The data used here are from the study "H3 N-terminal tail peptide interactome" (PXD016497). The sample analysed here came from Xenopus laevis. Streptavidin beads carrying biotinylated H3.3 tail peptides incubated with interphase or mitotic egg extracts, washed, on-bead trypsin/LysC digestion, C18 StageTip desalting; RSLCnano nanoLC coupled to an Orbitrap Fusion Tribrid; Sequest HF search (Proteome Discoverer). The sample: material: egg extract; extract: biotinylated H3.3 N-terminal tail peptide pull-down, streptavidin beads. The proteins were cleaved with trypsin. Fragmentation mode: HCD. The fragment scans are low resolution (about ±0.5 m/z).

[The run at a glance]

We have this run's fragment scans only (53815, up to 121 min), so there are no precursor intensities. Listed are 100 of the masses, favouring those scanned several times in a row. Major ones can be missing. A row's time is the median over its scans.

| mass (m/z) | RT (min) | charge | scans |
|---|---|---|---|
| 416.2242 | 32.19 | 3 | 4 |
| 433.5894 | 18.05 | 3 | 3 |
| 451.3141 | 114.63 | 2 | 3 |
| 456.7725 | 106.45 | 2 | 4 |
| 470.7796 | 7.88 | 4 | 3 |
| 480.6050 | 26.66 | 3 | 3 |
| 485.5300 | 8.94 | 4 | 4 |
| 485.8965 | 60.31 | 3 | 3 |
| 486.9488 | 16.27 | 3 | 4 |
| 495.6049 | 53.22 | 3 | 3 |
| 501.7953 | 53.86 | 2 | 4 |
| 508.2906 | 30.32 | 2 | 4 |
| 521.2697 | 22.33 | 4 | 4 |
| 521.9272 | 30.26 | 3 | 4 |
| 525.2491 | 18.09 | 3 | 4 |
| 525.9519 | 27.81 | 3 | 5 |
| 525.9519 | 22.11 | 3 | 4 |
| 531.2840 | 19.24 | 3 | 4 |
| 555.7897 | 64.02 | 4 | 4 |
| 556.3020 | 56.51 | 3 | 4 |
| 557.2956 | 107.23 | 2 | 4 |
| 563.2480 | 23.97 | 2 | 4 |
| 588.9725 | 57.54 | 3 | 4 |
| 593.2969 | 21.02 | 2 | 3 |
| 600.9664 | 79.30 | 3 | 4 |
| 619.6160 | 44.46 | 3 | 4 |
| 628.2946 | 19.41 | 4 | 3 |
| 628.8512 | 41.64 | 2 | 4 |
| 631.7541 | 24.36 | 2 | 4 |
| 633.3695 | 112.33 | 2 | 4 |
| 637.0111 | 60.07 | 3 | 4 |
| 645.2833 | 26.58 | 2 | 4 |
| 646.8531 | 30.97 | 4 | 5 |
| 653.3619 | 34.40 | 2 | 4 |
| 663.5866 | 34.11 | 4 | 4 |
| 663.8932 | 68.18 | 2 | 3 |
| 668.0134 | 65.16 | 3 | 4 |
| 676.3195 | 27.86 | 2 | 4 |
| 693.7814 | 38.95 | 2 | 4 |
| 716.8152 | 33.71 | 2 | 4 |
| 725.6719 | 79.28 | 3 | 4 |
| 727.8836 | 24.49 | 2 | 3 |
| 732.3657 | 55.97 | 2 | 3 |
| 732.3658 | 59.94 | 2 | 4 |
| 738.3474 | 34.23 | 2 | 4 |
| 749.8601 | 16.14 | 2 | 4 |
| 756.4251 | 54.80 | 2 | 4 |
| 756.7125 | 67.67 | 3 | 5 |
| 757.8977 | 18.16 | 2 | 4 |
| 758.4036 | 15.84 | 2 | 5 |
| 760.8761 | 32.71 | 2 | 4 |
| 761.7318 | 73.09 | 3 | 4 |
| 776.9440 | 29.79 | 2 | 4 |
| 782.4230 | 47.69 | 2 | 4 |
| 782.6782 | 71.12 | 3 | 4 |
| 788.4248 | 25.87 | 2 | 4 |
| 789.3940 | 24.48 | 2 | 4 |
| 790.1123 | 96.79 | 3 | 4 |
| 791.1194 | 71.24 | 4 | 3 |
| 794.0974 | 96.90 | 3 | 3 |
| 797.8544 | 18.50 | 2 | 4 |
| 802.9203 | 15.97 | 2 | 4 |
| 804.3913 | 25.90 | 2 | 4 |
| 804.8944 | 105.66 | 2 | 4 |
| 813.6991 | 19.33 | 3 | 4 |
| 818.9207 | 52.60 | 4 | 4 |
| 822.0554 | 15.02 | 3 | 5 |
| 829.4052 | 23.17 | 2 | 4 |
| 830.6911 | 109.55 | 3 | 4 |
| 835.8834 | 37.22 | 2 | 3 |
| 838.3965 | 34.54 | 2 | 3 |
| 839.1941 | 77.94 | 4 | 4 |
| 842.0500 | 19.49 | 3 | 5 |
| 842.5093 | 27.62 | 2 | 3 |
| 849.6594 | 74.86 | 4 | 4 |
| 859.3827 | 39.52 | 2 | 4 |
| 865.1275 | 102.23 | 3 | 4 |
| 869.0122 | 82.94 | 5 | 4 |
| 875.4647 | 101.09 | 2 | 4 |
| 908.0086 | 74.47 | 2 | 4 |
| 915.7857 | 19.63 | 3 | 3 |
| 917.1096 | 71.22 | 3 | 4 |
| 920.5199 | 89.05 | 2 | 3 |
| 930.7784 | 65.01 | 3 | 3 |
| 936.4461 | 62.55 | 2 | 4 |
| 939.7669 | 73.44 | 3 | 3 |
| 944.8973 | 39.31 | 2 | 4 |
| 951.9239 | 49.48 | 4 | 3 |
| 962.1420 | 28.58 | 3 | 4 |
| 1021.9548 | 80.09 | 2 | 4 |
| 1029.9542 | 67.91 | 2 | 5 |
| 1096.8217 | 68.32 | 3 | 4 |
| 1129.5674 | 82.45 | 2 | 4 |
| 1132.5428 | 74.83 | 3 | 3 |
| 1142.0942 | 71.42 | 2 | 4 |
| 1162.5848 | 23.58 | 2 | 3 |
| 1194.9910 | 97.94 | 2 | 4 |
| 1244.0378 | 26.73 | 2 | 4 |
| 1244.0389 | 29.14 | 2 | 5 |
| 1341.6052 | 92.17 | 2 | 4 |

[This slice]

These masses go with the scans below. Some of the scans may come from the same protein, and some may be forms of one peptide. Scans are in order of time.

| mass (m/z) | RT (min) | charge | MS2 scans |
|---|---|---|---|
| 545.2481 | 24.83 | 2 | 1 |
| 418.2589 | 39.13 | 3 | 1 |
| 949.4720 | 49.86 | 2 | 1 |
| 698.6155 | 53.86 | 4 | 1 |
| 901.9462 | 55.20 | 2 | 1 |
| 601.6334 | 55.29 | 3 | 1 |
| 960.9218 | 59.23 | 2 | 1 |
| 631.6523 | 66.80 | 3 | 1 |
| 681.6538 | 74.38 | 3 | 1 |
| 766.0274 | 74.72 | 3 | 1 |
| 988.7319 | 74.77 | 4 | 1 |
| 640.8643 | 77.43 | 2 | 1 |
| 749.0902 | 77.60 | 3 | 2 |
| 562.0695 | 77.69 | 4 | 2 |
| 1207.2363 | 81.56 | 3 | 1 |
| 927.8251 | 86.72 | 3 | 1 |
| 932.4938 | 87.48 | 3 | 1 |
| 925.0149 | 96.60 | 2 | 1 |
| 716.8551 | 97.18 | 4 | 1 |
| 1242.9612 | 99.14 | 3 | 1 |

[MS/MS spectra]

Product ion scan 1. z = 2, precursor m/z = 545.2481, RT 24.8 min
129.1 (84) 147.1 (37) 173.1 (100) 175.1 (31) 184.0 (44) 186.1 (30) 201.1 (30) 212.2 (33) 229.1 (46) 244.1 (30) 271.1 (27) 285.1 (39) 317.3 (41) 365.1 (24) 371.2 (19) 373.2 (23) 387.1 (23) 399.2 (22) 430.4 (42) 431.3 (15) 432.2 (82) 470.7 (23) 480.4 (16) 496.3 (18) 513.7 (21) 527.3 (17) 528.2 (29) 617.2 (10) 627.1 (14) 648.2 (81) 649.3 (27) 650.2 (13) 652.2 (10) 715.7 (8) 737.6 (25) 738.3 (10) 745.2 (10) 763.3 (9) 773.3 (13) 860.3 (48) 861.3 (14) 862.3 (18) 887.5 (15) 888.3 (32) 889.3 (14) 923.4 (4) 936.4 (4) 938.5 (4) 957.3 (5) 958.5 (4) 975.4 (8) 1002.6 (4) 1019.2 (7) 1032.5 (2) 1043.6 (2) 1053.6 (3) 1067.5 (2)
Interpretation: unidentified

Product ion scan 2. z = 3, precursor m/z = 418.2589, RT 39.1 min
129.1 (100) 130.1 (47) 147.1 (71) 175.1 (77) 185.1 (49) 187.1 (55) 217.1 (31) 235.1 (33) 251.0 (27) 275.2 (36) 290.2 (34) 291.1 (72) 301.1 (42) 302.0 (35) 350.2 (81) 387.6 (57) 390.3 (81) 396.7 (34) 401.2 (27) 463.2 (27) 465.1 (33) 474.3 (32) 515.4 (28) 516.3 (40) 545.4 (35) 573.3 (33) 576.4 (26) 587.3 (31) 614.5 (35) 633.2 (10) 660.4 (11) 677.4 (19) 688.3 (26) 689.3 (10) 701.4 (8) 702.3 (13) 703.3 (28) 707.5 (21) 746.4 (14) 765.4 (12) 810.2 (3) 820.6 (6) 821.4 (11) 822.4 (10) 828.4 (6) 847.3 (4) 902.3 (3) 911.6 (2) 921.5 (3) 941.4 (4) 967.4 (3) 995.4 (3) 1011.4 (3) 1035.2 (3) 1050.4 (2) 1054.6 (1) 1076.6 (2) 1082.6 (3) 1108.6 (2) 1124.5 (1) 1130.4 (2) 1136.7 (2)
Interpretation: LVHILTSVVGSK (confident, 98%)
Protein: Ataxin-2 isoform X1 (atxn2.S, A0A8J0UAB1)
Fragment matches: y1-H2O 129.1; y1 147.1; a2 185.1; y3 291.1; b3 350.2; y4 390.3; b4 463.2; y6 or b5 576.4; y7-NH3 660.4; y7 or b6 677.4; b7-H2O 746.4

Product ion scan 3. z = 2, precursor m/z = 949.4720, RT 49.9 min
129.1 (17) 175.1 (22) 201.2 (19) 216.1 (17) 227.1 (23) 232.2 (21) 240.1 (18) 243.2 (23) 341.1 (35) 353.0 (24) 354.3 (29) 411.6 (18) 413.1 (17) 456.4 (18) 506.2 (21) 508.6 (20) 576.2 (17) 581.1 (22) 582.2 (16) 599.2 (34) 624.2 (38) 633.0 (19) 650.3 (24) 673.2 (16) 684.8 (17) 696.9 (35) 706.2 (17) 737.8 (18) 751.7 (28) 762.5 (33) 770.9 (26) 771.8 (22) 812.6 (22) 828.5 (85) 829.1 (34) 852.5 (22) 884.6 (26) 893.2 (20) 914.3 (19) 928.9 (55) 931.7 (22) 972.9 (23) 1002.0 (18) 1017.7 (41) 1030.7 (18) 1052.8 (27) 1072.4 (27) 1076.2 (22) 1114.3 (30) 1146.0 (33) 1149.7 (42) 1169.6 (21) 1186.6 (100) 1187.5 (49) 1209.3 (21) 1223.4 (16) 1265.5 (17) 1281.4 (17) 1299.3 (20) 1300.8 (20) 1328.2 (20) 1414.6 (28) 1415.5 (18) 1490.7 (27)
Interpretation: LELQDIGGPVDHGTAYGR (confident, 99%)
Protein: Glyoxalase domain-containing protein 4 (glod4.L, Q6GPJ6)
Fragment matches: y1 175.1; y2 232.2; b2 243.2; b5 599.2; y6 624.2; y13^2 650.3; y16^2 828.5; y10 1072.4; y12 1186.6; y12 M+1 1187.5; y14 1414.6; y14 M+1 1415.5

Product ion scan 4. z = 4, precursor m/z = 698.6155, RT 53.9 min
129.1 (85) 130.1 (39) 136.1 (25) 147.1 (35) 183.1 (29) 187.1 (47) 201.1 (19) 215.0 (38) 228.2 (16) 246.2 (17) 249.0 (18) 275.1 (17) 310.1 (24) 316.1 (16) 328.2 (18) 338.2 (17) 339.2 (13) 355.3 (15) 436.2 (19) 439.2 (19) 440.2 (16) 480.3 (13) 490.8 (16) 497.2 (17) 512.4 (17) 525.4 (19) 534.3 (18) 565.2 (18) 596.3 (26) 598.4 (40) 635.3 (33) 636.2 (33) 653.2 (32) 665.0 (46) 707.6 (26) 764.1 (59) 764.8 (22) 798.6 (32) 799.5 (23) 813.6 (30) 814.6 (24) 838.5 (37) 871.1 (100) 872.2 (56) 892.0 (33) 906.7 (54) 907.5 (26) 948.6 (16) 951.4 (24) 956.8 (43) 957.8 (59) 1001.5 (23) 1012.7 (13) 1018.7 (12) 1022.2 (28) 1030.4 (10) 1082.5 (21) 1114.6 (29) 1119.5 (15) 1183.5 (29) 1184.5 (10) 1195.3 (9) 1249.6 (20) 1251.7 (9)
Interpretation: QHMGAAGPETADVEALRLEVAELKQK (fairly confident, 90%)
Protein: c-Myc-binding protein (mycbp.L, A0A974HXW9)
Fragment matches: y1-H2O 129.1; y1 147.1; b2-NH3 249.0; y2 275.1; b4-H2O 436.2; b10^2 490.8; b5 525.4; b6 596.3; b7-H2O 635.3; b7 653.2; y13^2 764.1; y14^2 813.6; y15^2 871.1; y16^2 906.7; y17^2 956.8; y18-H2O^2 1012.7; b23^2 1195.3

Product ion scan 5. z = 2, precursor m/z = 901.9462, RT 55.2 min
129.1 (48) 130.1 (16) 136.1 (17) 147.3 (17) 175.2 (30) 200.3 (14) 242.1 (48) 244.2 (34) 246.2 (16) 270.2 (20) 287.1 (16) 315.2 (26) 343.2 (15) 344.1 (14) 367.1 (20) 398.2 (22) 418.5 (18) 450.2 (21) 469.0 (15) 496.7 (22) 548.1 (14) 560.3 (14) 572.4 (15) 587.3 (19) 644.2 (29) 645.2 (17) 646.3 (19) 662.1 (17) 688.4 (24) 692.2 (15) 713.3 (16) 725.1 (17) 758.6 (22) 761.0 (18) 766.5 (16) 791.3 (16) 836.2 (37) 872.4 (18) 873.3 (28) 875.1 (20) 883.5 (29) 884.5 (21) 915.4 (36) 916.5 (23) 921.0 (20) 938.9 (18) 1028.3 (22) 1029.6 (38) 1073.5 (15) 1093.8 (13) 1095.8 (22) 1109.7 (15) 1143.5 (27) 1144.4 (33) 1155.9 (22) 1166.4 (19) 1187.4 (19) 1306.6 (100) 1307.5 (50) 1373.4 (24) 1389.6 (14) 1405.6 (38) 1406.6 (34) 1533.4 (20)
Interpretation: GVIQVYDLGVDGHGMSR (confident, 99%)
Protein: Nuclear pore complex protein Nup155 (nup155.L, Q7ZWL0)
Fragment matches: a2 129.1; immonium Y 136.1; y1 175.2; a3 242.1; y2-H2O 244.2; b3 270.2; b4 398.2; y4 450.2; y11^2 572.4; y5 587.3; y6 644.2; y16^2 873.3; y9 915.4; y9 M+1 916.5; y10 1028.3; y11 1143.5; y12 1306.6; y12 M+1 1307.5; y13 1405.6; y13 M+1 1406.6

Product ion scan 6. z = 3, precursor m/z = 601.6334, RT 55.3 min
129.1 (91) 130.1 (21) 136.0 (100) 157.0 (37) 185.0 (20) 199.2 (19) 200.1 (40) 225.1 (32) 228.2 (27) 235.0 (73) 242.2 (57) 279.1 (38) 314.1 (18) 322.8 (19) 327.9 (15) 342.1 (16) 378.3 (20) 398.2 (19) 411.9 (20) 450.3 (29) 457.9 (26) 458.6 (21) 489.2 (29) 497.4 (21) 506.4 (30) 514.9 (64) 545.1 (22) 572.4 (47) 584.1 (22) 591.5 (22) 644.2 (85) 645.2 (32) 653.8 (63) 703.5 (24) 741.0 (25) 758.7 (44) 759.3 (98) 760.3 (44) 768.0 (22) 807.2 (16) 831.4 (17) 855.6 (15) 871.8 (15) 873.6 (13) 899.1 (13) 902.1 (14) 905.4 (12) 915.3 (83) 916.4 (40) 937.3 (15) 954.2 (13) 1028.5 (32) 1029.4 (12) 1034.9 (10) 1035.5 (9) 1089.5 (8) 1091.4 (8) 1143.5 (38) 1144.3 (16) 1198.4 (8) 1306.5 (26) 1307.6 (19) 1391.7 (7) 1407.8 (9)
Same neutral mass as scan 5, in a different charge state and at about the same time. The peaks in common include that scan's y4, y6, y9, y10, y11, y11^2, y12 and y16^2.
Interpretation: GVIQVYDLGVDGHGMSR (confident, 99%)
Protein: Nuclear pore complex protein Nup155 (nup155.L, Q7ZWL0)
Fragment matches: a2 129.1; immonium Y 136.0; b2 157.0; a3 242.2; y6^2 322.8; b4 398.2; y4 450.3; y9^2 458.6; y10^2 514.9; y11^2 572.4; y6 644.2; y6 M+1 645.2; y12^2 653.8; y13^2 703.5; y7 759.3; y7 M+1 760.3; y16^2 873.6; y9 915.3; y9 M+1 916.4; y10 1028.5; y10 M+1 1029.4; y11 1143.5; y11 M+1 1144.3; b12-H2O 1198.4; y12 1306.5; y12 M+1 1307.6

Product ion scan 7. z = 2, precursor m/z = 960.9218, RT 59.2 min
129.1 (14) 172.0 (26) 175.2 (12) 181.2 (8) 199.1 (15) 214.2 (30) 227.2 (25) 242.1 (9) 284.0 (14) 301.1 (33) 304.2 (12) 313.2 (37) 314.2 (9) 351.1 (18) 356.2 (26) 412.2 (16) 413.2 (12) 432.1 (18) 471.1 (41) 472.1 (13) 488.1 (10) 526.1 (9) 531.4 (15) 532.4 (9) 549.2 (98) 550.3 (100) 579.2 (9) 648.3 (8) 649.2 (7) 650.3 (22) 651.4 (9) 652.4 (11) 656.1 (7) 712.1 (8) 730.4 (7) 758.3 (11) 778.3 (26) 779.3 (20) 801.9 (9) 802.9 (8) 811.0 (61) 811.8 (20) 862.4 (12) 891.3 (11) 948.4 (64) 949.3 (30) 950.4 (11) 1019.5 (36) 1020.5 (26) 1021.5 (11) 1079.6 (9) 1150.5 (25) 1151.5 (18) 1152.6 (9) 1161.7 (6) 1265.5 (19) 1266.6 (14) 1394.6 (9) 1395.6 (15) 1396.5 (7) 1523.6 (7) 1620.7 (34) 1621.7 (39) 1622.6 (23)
Interpretation: NGEPEEDMAGLQAFQER (confident, 99%)
Protein: Nuclear pore complex protein Nup155 (nup155.L, Q7ZWL0)
Fragment matches: b2 172.0; y1 175.2; b3-NH3 284.0; b3 301.1; y2 304.2; y3 432.1; y4 579.2; y5 650.3; y5 M+1 651.4; b6 656.1; y6 778.3; y14-H2O^2 801.9; y14^2 811.0; y7 891.3; y8 948.4; y8 M+1 949.3; y9 1019.5; y9 M+1 1020.5; y10 1150.5; y10 M+1 1151.5; y11 1265.5; y11 M+1 1266.6; y12 1394.6; y13 1523.6; y14 1620.7; y14 M+1 1621.7

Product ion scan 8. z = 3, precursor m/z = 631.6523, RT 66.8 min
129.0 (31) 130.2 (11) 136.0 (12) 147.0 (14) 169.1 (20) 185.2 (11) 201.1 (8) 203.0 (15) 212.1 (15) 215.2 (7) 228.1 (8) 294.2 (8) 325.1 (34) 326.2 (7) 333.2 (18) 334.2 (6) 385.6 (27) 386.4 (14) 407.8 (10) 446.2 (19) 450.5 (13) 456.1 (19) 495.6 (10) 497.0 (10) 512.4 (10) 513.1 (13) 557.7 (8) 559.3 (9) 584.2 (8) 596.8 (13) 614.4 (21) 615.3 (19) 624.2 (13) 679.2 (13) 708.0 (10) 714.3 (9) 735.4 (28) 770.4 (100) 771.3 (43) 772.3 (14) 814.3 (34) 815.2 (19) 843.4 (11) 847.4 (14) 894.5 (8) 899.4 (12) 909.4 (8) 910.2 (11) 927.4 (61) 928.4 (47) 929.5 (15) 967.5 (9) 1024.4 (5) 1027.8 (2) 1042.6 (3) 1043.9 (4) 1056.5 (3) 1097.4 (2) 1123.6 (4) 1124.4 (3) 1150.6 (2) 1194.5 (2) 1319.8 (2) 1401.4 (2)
Interpretation: TEAEHMDLPVPNLIGEK (confident, 99%)
Protein: Starch-binding domain-containing protein 1 (XELAEV_18005855mg, A0A974E027)
Fragment matches: y1-H2O 129.0; y1 147.0; a2 203.0; y3 333.2; b7^2 407.8; y4 446.2; b9^2 513.1; y5 559.3; y7 770.4; y7 M+1 771.3; b7 814.3; b7 M+1 815.2; b8-H2O 909.4; b8 927.4; b9 1024.4; b10 1123.6; b10 M+1 1124.4; y11 1194.5

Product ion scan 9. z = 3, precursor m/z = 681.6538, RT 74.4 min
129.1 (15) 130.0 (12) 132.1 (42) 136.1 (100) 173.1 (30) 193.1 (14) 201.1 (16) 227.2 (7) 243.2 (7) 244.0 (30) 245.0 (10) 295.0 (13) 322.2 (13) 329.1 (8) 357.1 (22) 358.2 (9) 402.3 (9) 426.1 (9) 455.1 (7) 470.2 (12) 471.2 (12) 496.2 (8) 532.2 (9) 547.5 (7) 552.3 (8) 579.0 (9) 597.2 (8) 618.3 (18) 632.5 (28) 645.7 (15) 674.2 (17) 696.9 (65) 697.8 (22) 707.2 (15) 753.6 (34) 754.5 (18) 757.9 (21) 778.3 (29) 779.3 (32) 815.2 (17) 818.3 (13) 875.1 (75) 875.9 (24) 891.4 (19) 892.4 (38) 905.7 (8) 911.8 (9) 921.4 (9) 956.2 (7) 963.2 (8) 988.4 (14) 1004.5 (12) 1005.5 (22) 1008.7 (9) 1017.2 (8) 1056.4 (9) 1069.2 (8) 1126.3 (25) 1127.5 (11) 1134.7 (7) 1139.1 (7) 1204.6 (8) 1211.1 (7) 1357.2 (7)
Interpretation: SLTTGHDDVEAHELWGYL (confident, 99%)
Protein: Starch-binding domain-containing protein 1 (XELAEV_18005855mg, A0A974E027)
Fragment matches: y1 132.1; immonium Y 136.1; a2 173.1; b2 201.1; y2 295.0; b6 597.2; b12^2 632.5; b13^2 696.9; b14^2 753.6; b16^2 875.1; y8 988.4; b11 1126.3; b11 M+1 1127.5

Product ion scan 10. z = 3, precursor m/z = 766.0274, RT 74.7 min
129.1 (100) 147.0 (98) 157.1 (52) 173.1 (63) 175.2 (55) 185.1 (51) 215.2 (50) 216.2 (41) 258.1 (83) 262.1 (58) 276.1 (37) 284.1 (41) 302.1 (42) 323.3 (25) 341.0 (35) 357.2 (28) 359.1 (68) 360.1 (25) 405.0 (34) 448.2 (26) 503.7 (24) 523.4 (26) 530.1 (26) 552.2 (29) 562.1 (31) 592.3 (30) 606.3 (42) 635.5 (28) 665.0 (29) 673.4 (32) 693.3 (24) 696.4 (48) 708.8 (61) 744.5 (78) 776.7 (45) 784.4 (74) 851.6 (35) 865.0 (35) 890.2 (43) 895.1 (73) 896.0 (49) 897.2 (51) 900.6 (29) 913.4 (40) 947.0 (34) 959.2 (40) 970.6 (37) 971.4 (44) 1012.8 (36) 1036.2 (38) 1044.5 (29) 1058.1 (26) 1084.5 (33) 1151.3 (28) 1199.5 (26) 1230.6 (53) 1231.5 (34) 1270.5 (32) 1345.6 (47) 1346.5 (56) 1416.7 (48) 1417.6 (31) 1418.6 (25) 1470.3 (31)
Interpretation: SSTTMSTLAADGEFLHELEEK (confident, 99%)
Protein: Nuclear pore complex protein Nup155 (nup155.L, Q7ZWL0)
Fragment matches: y1-H2O 129.1; y1 147.0; b2 175.2; y2 or b3 276.1; y3 405.0; y11^2 673.4; b7 696.4; y12^2 708.8; y13^2 744.5; y6 784.4; y15^2 851.6; b17^2 890.2; y16^2 895.1; y8 1044.5; y10 1230.6; y10 M+1 1231.5; y11 1345.6; y12 1416.7; y12 M+1 1417.6

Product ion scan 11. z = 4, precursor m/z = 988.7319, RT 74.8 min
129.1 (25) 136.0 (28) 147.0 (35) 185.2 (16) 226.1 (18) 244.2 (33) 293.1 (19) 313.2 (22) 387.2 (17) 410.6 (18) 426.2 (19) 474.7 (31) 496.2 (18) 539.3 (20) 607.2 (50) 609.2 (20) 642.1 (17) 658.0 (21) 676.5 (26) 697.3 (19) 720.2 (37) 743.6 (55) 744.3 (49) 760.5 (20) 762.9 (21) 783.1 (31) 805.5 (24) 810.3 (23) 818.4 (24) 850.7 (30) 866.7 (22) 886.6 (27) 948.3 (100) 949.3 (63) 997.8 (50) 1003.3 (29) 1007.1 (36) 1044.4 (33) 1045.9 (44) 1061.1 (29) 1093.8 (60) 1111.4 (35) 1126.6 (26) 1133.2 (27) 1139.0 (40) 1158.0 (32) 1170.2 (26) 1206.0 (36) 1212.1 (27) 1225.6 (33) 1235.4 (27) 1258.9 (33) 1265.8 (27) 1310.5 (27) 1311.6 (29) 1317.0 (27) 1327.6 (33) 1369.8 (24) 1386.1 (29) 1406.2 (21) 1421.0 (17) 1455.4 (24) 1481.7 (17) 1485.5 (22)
Interpretation: LALQLHPDRNPDDPNAQDKFQDLGAAYEVLSDEEK (confident, 99%)
Protein: DnaJ homolog subfamily B member 11 (dnajb11.S, Q6DJN8)
Fragment matches: immonium Y 136.0; y1 147.0; b7^2 387.2; b4 426.2; y8^2 474.7; b5 539.3; y5 607.2; y6 720.2; b13^2 743.6; b20^3 762.9; b21^3 805.5; y8 948.3; y8 M+1 949.3; b19-H2O^2 1061.1; y9 1111.4; y11-H2O 1235.4; y12 1310.5; b25^2 1386.1; b26^2 1421.0; b13 1485.5

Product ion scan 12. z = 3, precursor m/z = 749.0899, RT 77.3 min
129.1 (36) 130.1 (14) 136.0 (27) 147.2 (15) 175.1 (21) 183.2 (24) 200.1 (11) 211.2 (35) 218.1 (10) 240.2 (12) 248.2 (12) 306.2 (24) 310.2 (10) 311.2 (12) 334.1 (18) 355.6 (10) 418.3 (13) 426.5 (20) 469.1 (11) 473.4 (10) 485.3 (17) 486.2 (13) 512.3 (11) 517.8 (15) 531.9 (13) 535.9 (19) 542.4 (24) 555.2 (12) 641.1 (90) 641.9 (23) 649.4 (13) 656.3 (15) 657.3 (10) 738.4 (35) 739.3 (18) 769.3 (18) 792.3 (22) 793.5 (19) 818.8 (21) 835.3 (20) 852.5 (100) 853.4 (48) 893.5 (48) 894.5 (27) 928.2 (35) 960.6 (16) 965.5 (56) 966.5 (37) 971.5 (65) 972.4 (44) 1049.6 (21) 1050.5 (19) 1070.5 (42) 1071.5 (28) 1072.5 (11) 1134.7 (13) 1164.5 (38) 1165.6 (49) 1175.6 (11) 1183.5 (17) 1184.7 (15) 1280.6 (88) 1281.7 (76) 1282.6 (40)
Interpretation: KEGGLGPVNIPLVSDLTHSIAK (confident, 99%)
Protein: Peroxiredoxin-2 (XELAEV_18019080mg, A0A974HUI4)
Fragment matches: y1-H2O 129.1; y1 147.2; y2-H2O 200.1; y2 218.1; b2-H2O 240.2; y4 418.3; b5 485.3; b11^2 531.9; y10^2 535.9; b6 542.4; y5 555.2; y12^2 641.1; y6 656.3; b8 738.4; b8 M+1 739.3; b9-NH3 835.3; b9 or y16^2 852.5; b10 965.5; b10 M+1 966.5; y9 971.5; y9 M+1 972.4; y10 1070.5; y10 M+1 1071.5; b12 1175.6; y11 1183.5; y11 M+1 1184.7; y12 1280.6; y12 M+1 1281.7

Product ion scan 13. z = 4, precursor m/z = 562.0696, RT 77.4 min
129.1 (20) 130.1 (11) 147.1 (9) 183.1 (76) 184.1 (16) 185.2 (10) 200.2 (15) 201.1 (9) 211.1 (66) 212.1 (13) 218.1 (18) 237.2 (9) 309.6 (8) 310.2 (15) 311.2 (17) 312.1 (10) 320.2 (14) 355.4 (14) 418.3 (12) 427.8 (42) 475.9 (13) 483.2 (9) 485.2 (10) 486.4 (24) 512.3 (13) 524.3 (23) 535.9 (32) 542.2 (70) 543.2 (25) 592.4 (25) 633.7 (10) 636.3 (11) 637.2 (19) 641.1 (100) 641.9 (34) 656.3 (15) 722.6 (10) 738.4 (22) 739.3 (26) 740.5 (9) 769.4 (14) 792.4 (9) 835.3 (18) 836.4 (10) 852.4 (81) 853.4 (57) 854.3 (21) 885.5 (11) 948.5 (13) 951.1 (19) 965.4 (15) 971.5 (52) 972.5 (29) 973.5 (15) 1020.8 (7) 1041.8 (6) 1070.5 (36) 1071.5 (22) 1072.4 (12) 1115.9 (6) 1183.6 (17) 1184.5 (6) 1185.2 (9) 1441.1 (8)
The same neutral mass as scan 12, in a different charge state and at about the same time. Recurring here: scan 12's y2, y4, y6, y9, y10, y10^2, y11 and y12^2.
Interpretation: KEGGLGPVNIPLVSDLTHSIAK (confident, 99%)
Protein: Peroxiredoxin-2 (XELAEV_18019080mg, A0A974HUI4)
Fragment matches: y1 147.1; y2 218.1; b7^2 320.2; y4 418.3; y12^3 427.8; b10^2 483.2; b5 485.2; y9^2 486.4; b6-H2O 524.3; y10^2 535.9; b6 542.2; b6 M+1 543.2; y11^2 592.4; y12^2 641.1; y6 656.3; b8 738.4; b15^2 739.3; y7 769.4; b9-NH3 835.3; b9-NH3 M+1 836.4; b9 852.4; b9 M+1 853.4; b10-NH3 948.5; b10 965.4; y9 971.5; y9 M+1 972.5; b21-NH3^2 1041.8; y10 1070.5; y10 M+1 1071.5; y11 1183.6; y11 M+1 1184.5

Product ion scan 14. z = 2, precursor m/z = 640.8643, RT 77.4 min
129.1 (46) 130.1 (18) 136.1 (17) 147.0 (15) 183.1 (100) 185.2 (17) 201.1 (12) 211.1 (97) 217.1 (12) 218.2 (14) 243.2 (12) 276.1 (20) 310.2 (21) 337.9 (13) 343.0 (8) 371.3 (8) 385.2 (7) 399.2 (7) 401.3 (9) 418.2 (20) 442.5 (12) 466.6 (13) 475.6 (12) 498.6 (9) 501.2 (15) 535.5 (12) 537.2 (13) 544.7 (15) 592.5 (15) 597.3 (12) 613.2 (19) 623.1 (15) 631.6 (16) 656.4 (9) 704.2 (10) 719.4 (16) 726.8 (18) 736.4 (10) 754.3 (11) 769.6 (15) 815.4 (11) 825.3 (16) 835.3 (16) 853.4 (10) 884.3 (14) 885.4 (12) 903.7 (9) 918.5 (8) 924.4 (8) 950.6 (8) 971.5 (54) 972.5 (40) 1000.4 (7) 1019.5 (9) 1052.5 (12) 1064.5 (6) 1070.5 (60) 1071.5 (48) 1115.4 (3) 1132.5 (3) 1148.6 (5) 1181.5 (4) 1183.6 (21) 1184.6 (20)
Relative to scan 12, this peptide measures about 964.53 Da lighter. The peaks in common include that scan's y1, y2, y4, y6, y9, y10 and y11. Shifted by that mass: that scan's b12 to 211.1 (b2 here).
Interpretation: PLVSDLTHSIAK (confident, 99%)
Protein: Peroxiredoxin-2 (XELAEV_18019080mg, A0A974HUI4)
Fragment matches: y1-H2O 129.1; y1 147.0; a2 183.1; y2-NH3 201.1; b2 211.1; y2 218.2; b3 310.2; y7^2 385.2; y4-NH3 401.3; y4 418.2; y11^2 592.5; y6 656.4; y8 884.3; b9 950.6; y9 971.5; y9 M+1 972.5; y10 1070.5; y10 M+1 1071.5; y11 1183.6

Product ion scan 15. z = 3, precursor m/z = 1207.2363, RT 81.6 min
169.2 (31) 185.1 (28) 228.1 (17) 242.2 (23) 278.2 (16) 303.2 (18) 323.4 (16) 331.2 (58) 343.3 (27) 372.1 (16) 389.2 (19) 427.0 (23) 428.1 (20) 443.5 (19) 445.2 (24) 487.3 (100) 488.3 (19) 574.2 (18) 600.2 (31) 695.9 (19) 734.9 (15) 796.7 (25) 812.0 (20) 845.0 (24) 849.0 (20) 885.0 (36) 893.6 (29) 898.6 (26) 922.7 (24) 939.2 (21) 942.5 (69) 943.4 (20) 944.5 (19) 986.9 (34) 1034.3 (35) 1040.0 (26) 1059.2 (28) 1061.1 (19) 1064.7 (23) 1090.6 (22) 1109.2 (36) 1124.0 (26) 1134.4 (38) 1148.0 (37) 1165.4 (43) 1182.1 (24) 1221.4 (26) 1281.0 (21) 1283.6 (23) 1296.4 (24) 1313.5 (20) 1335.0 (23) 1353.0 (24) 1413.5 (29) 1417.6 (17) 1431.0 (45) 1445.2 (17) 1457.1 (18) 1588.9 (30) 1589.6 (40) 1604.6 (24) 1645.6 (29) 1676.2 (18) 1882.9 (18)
Interpretation: TTGAITECQEQEDAFLPHSSGGGNYEAILLPQSR (fairly confident, 90%)
Protein: Starch-binding domain-containing protein 1 (XELAEV_18005855mg, A0A974E027)
Fragment matches: b2-H2O 185.1; b3-H2O 242.2; a4 303.2; b4 331.2; y3-H2O 372.1; b8^2 389.2; y4 487.3; y4 M+1 488.3; y5 600.2; y17^2 893.6; b18^2 986.9; b10 1034.3; b20-H2O^2 1064.7; y22^2 1165.4; b26-H2O^2 1353.0; y13 1417.6; b28-H2O^2 1445.2; y29^2 1588.9; y30^2 1645.6; y18 1882.9

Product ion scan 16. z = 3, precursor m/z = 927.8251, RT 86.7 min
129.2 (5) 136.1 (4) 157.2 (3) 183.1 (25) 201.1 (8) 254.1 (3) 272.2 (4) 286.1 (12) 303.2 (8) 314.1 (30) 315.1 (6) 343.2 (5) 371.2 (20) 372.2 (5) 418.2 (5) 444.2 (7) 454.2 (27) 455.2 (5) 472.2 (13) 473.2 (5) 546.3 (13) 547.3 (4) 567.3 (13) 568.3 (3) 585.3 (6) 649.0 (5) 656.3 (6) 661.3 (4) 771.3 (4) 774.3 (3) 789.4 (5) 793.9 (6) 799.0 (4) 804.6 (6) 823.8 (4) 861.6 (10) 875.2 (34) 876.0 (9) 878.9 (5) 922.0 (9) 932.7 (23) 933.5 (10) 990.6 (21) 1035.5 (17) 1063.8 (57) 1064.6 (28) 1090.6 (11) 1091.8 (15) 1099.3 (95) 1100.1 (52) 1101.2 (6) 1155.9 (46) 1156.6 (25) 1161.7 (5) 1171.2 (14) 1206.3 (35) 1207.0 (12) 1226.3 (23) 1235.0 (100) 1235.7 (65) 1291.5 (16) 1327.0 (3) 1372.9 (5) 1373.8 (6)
Interpretation: (ac)-SALGTLAFDDYGRPFIIIKDQDRK (confident, 99%)
Protein: a variant or close relative of T-complex protein 1 subunit epsilon (XELAEV_18000429mg, A0A974GZ61)
Fragment matches: y1-H2O 129.2; immonium Y 136.1; b2-H2O 183.1; b2 201.1; a3 or y2-NH3 286.1; y2 303.2; b3 314.1; a4 343.2; b4 371.2; b4 M+1 372.2; y3 418.2; a5 444.2; b5-H2O 454.2; b5-H2O M+1 455.2; b5 472.2; b5 M+1 473.2; y4 546.3; y4 M+1 547.3; b6-H2O 567.3; b6-H2O M+1 568.3; b6 585.3; b7 656.3; y5 661.3; y6-H2O 771.3; y6 789.4; y20^3 804.6; y14^2 875.2; precursor-H2O^3 922.0; y15^2 932.7; y17^2 1063.8; y18^2 1099.3; y19^2 1155.9; y20^2 1206.3; y21^2 1235.0; y22^2 1291.5; y11 1372.9

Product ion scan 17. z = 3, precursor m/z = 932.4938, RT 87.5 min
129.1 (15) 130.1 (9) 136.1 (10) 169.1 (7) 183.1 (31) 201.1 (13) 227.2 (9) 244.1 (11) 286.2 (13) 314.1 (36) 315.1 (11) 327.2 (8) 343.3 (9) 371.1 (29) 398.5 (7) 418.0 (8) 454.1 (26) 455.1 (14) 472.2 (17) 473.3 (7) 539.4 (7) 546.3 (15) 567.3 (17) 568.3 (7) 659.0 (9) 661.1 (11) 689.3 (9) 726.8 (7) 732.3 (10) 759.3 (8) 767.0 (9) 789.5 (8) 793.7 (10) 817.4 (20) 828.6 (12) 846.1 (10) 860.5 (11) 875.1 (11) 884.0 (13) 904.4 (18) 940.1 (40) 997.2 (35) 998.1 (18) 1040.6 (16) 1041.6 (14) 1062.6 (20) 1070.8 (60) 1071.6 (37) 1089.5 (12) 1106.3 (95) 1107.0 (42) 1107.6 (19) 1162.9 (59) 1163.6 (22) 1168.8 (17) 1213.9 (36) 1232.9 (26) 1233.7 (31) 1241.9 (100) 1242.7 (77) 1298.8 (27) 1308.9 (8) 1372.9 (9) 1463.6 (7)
Interpretation: (ac)-SALGTLAFDEYGRPFIIIKDQDRK (confident, 99%)
Protein: T-complex protein 1 subunit epsilon (XELAEV_18000429mg, A0A974GZ61)
Fragment matches: y1-H2O 129.1; immonium Y 136.1; b2-H2O 183.1; b2 201.1; a3 or y2-NH3 286.2; b3 314.1; b4 371.1; y3 418.0; b5-H2O 454.1; b5 472.2; b5 M+1 473.3; y4 546.3; b6-H2O 567.3; b6-H2O M+1 568.3; y5 661.1; y6 789.5; y13^2 or b21^3 793.7; y14^2 875.1; y16^2 997.2; y17^2 1070.8; y18^2 1106.3; y19^2 1162.9; y21^2 1241.9; y11 1372.9

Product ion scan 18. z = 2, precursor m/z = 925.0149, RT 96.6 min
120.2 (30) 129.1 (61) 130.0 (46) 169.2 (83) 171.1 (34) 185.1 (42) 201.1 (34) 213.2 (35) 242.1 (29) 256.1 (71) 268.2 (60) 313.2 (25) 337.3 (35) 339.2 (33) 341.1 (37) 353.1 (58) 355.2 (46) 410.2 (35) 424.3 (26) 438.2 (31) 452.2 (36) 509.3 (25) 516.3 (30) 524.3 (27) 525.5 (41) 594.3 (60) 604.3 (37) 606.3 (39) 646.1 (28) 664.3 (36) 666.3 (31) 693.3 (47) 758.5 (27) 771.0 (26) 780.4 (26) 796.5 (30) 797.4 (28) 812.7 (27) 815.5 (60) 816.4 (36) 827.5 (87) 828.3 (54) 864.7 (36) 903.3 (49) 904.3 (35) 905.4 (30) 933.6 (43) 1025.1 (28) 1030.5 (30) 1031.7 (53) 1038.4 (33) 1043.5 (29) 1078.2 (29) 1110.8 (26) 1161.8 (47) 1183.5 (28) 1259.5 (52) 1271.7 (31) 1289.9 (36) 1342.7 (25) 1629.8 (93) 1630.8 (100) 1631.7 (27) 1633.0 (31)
Interpretation: not identified

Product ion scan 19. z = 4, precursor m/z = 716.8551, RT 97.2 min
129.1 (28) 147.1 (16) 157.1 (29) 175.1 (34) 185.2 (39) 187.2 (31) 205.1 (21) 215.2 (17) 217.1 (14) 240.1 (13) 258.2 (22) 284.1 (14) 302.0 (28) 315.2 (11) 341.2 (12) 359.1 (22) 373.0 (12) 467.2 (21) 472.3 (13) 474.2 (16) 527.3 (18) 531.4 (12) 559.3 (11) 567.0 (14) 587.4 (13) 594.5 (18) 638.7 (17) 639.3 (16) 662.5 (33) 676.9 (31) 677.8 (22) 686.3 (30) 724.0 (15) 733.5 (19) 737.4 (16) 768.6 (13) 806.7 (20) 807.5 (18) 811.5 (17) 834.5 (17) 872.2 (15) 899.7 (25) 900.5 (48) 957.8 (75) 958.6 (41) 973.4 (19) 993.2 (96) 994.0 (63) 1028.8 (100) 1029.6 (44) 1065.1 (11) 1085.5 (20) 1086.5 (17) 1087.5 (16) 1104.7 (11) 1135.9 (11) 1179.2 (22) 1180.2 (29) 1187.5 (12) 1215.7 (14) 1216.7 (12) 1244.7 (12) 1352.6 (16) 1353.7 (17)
Compared with scan 10, the neutral mass is about 568.33 Da heavier. Moved by the same mass, divided by the ion's charge: scan 10's y3 to 973.4 (y8 here), y6 to 1352.6 (y11 here), y11^2 to 957.8 (y16^2 here), y12^2 to 993.2 (y17^2 here), y13^2 to 1028.8 (y18^2 here).
Interpretation: SSTTMSTLAADGEFLHELEEKLEVAR (confident, 99%)
Protein: Nuclear pore complex protein Nup155 (nup155.L, Q7ZWL0)
Fragment matches: a2 147.1; y1-H2O or b2-H2O 157.1; y1 175.1; b3-H2O 258.2; b4-H2O 359.1; y4 474.2; y5 587.4; y17^3 662.5; y11^2 676.9; y18^3 686.3; y19^3 724.0; y12^2 733.5; y16^2 957.8; y8 973.4; y17^2 993.2; y18^2 1028.8; y19^2 1085.5; y20^2 1135.9; y21^2 1179.2; y10 1215.7; y10 M+1 1216.7; y22^2 1244.7; y11 1352.6

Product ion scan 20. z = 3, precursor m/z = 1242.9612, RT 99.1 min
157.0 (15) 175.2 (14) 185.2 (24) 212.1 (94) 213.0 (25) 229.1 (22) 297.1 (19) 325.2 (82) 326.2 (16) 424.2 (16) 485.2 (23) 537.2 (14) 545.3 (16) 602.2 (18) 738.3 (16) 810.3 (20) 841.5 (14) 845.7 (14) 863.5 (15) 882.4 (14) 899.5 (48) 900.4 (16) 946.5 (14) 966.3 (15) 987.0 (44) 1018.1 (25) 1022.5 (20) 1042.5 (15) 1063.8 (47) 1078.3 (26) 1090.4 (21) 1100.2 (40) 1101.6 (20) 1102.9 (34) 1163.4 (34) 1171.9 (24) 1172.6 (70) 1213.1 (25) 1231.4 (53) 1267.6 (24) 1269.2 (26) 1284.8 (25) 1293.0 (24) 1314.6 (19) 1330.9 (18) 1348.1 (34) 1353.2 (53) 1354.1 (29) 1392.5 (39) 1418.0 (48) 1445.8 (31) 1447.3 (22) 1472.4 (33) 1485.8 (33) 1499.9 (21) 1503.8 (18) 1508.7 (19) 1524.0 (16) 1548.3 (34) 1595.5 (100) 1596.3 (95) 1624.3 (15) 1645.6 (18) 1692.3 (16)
Interpretation: VLPNLPSDGQPALVEIHNMEVIMQNSPEQEQLR isolated at M+1 (fairly confident, 85%); else something unlisted (doubtful, 15%)
Protein: Protein transport protein sec16 (sec16a.L, A0A8J0TIW6)
Fragment matches: y1-H2O 157.0; b4 424.2; b5 537.2; y4 545.3; y7 899.5; y7 M+1 900.4; y17^2 1042.5; y28^3 1063.8; b20^2 1078.3; y9 1100.2; y29^3 1101.6; y19^2 1163.4; y31^3 1171.9; y21^2 1269.2; y23^2 1353.2; y25^2 1445.8; y12 1472.4; y28^2 1595.5

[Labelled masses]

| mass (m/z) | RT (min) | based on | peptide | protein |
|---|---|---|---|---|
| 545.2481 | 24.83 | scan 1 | unlabelled | - |
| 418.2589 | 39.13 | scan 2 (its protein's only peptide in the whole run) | LVHILTSVVGSK | atxn2.S (rests on one peptide) |
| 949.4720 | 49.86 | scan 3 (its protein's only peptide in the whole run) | LELQDIGGPVDHGTAYGR | glod4.L (rests on one peptide) |
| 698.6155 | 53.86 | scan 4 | QHMGAAGPETADVEALRLEVAELKQK | mycbp.L |
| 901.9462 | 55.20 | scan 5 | GVIQVYDLGVDGHGMSR | nup155.L |
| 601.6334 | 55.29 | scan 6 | GVIQVYDLGVDGHGMSR | nup155.L |
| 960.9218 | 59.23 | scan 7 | NGEPEEDMAGLQAFQER | nup155.L |
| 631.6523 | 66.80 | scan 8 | TEAEHMDLPVPNLIGEK | Starch-binding domain-containing protein 1 (A0A974E027) |
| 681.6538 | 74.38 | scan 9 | SLTTGHDDVEAHELWGYL | Starch-binding domain-containing protein 1 (A0A974E027) |
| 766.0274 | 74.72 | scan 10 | SSTTMSTLAADGEFLHELEEK | nup155.L |
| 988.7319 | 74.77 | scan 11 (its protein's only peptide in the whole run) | LALQLHPDRNPDDPNAQDKFQDLGAAYEVLSDEEK | dnajb11.S (rests on one peptide) |
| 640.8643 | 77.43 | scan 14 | PLVSDLTHSIAK | Peroxiredoxin-2 (A0A974HUI4) |
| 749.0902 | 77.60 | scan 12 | KEGGLGPVNIPLVSDLTHSIAK | Peroxiredoxin-2 (A0A974HUI4) |
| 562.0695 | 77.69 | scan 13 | KEGGLGPVNIPLVSDLTHSIAK | Peroxiredoxin-2 (A0A974HUI4) |
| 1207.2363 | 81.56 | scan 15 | TTGAITECQEQEDAFLPHSSGGGNYEAILLPQSR | Starch-binding domain-containing protein 1 (A0A974E027) |
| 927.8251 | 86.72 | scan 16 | (ac)-SALGTLAFDDYGRPFIIIKDQDRK | a variant or close relative of T-complex protein 1 subunit epsilon (A0A974GZ61) |
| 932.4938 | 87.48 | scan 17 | (ac)-SALGTLAFDEYGRPFIIIKDQDRK | T-complex protein 1 subunit epsilon (A0A974GZ61) |
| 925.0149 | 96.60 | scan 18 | unlabelled | - |
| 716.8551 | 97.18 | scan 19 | SSTTMSTLAADGEFLHELEEKLEVAR | nup155.L |
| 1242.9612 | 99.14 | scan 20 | VLPNLPSDGQPALVEIHNMEVIMQNSPEQEQLR isolated at M+1 | sec16a.L |

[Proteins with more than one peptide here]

- Scans 5, 6, 7, 10 and 19: 4 peptides of Nuclear pore complex protein Nup155 (nup155.L, Q7ZWL0). These scans cover residues 292-308, 949-965 and 1124-1149 of its 1388 residues.
- Scans 8, 9 and 15: 3 peptides of Starch-binding domain-containing protein 1 (XELAEV_18005855mg, A0A974E027). These scans cover residues 216-266 and 386-403 of its 403 residues.
- Scans 12, 13 and 14: 2 peptides of Peroxiredoxin-2 (XELAEV_18019080mg, A0A974HUI4). These scans cover residues 96-117 of its 202 residues.
- Scans 16 and 17: 2 peptides of T-complex protein 1 subunit epsilon (XELAEV_18000429mg, A0A974GZ61) or of its close relatives.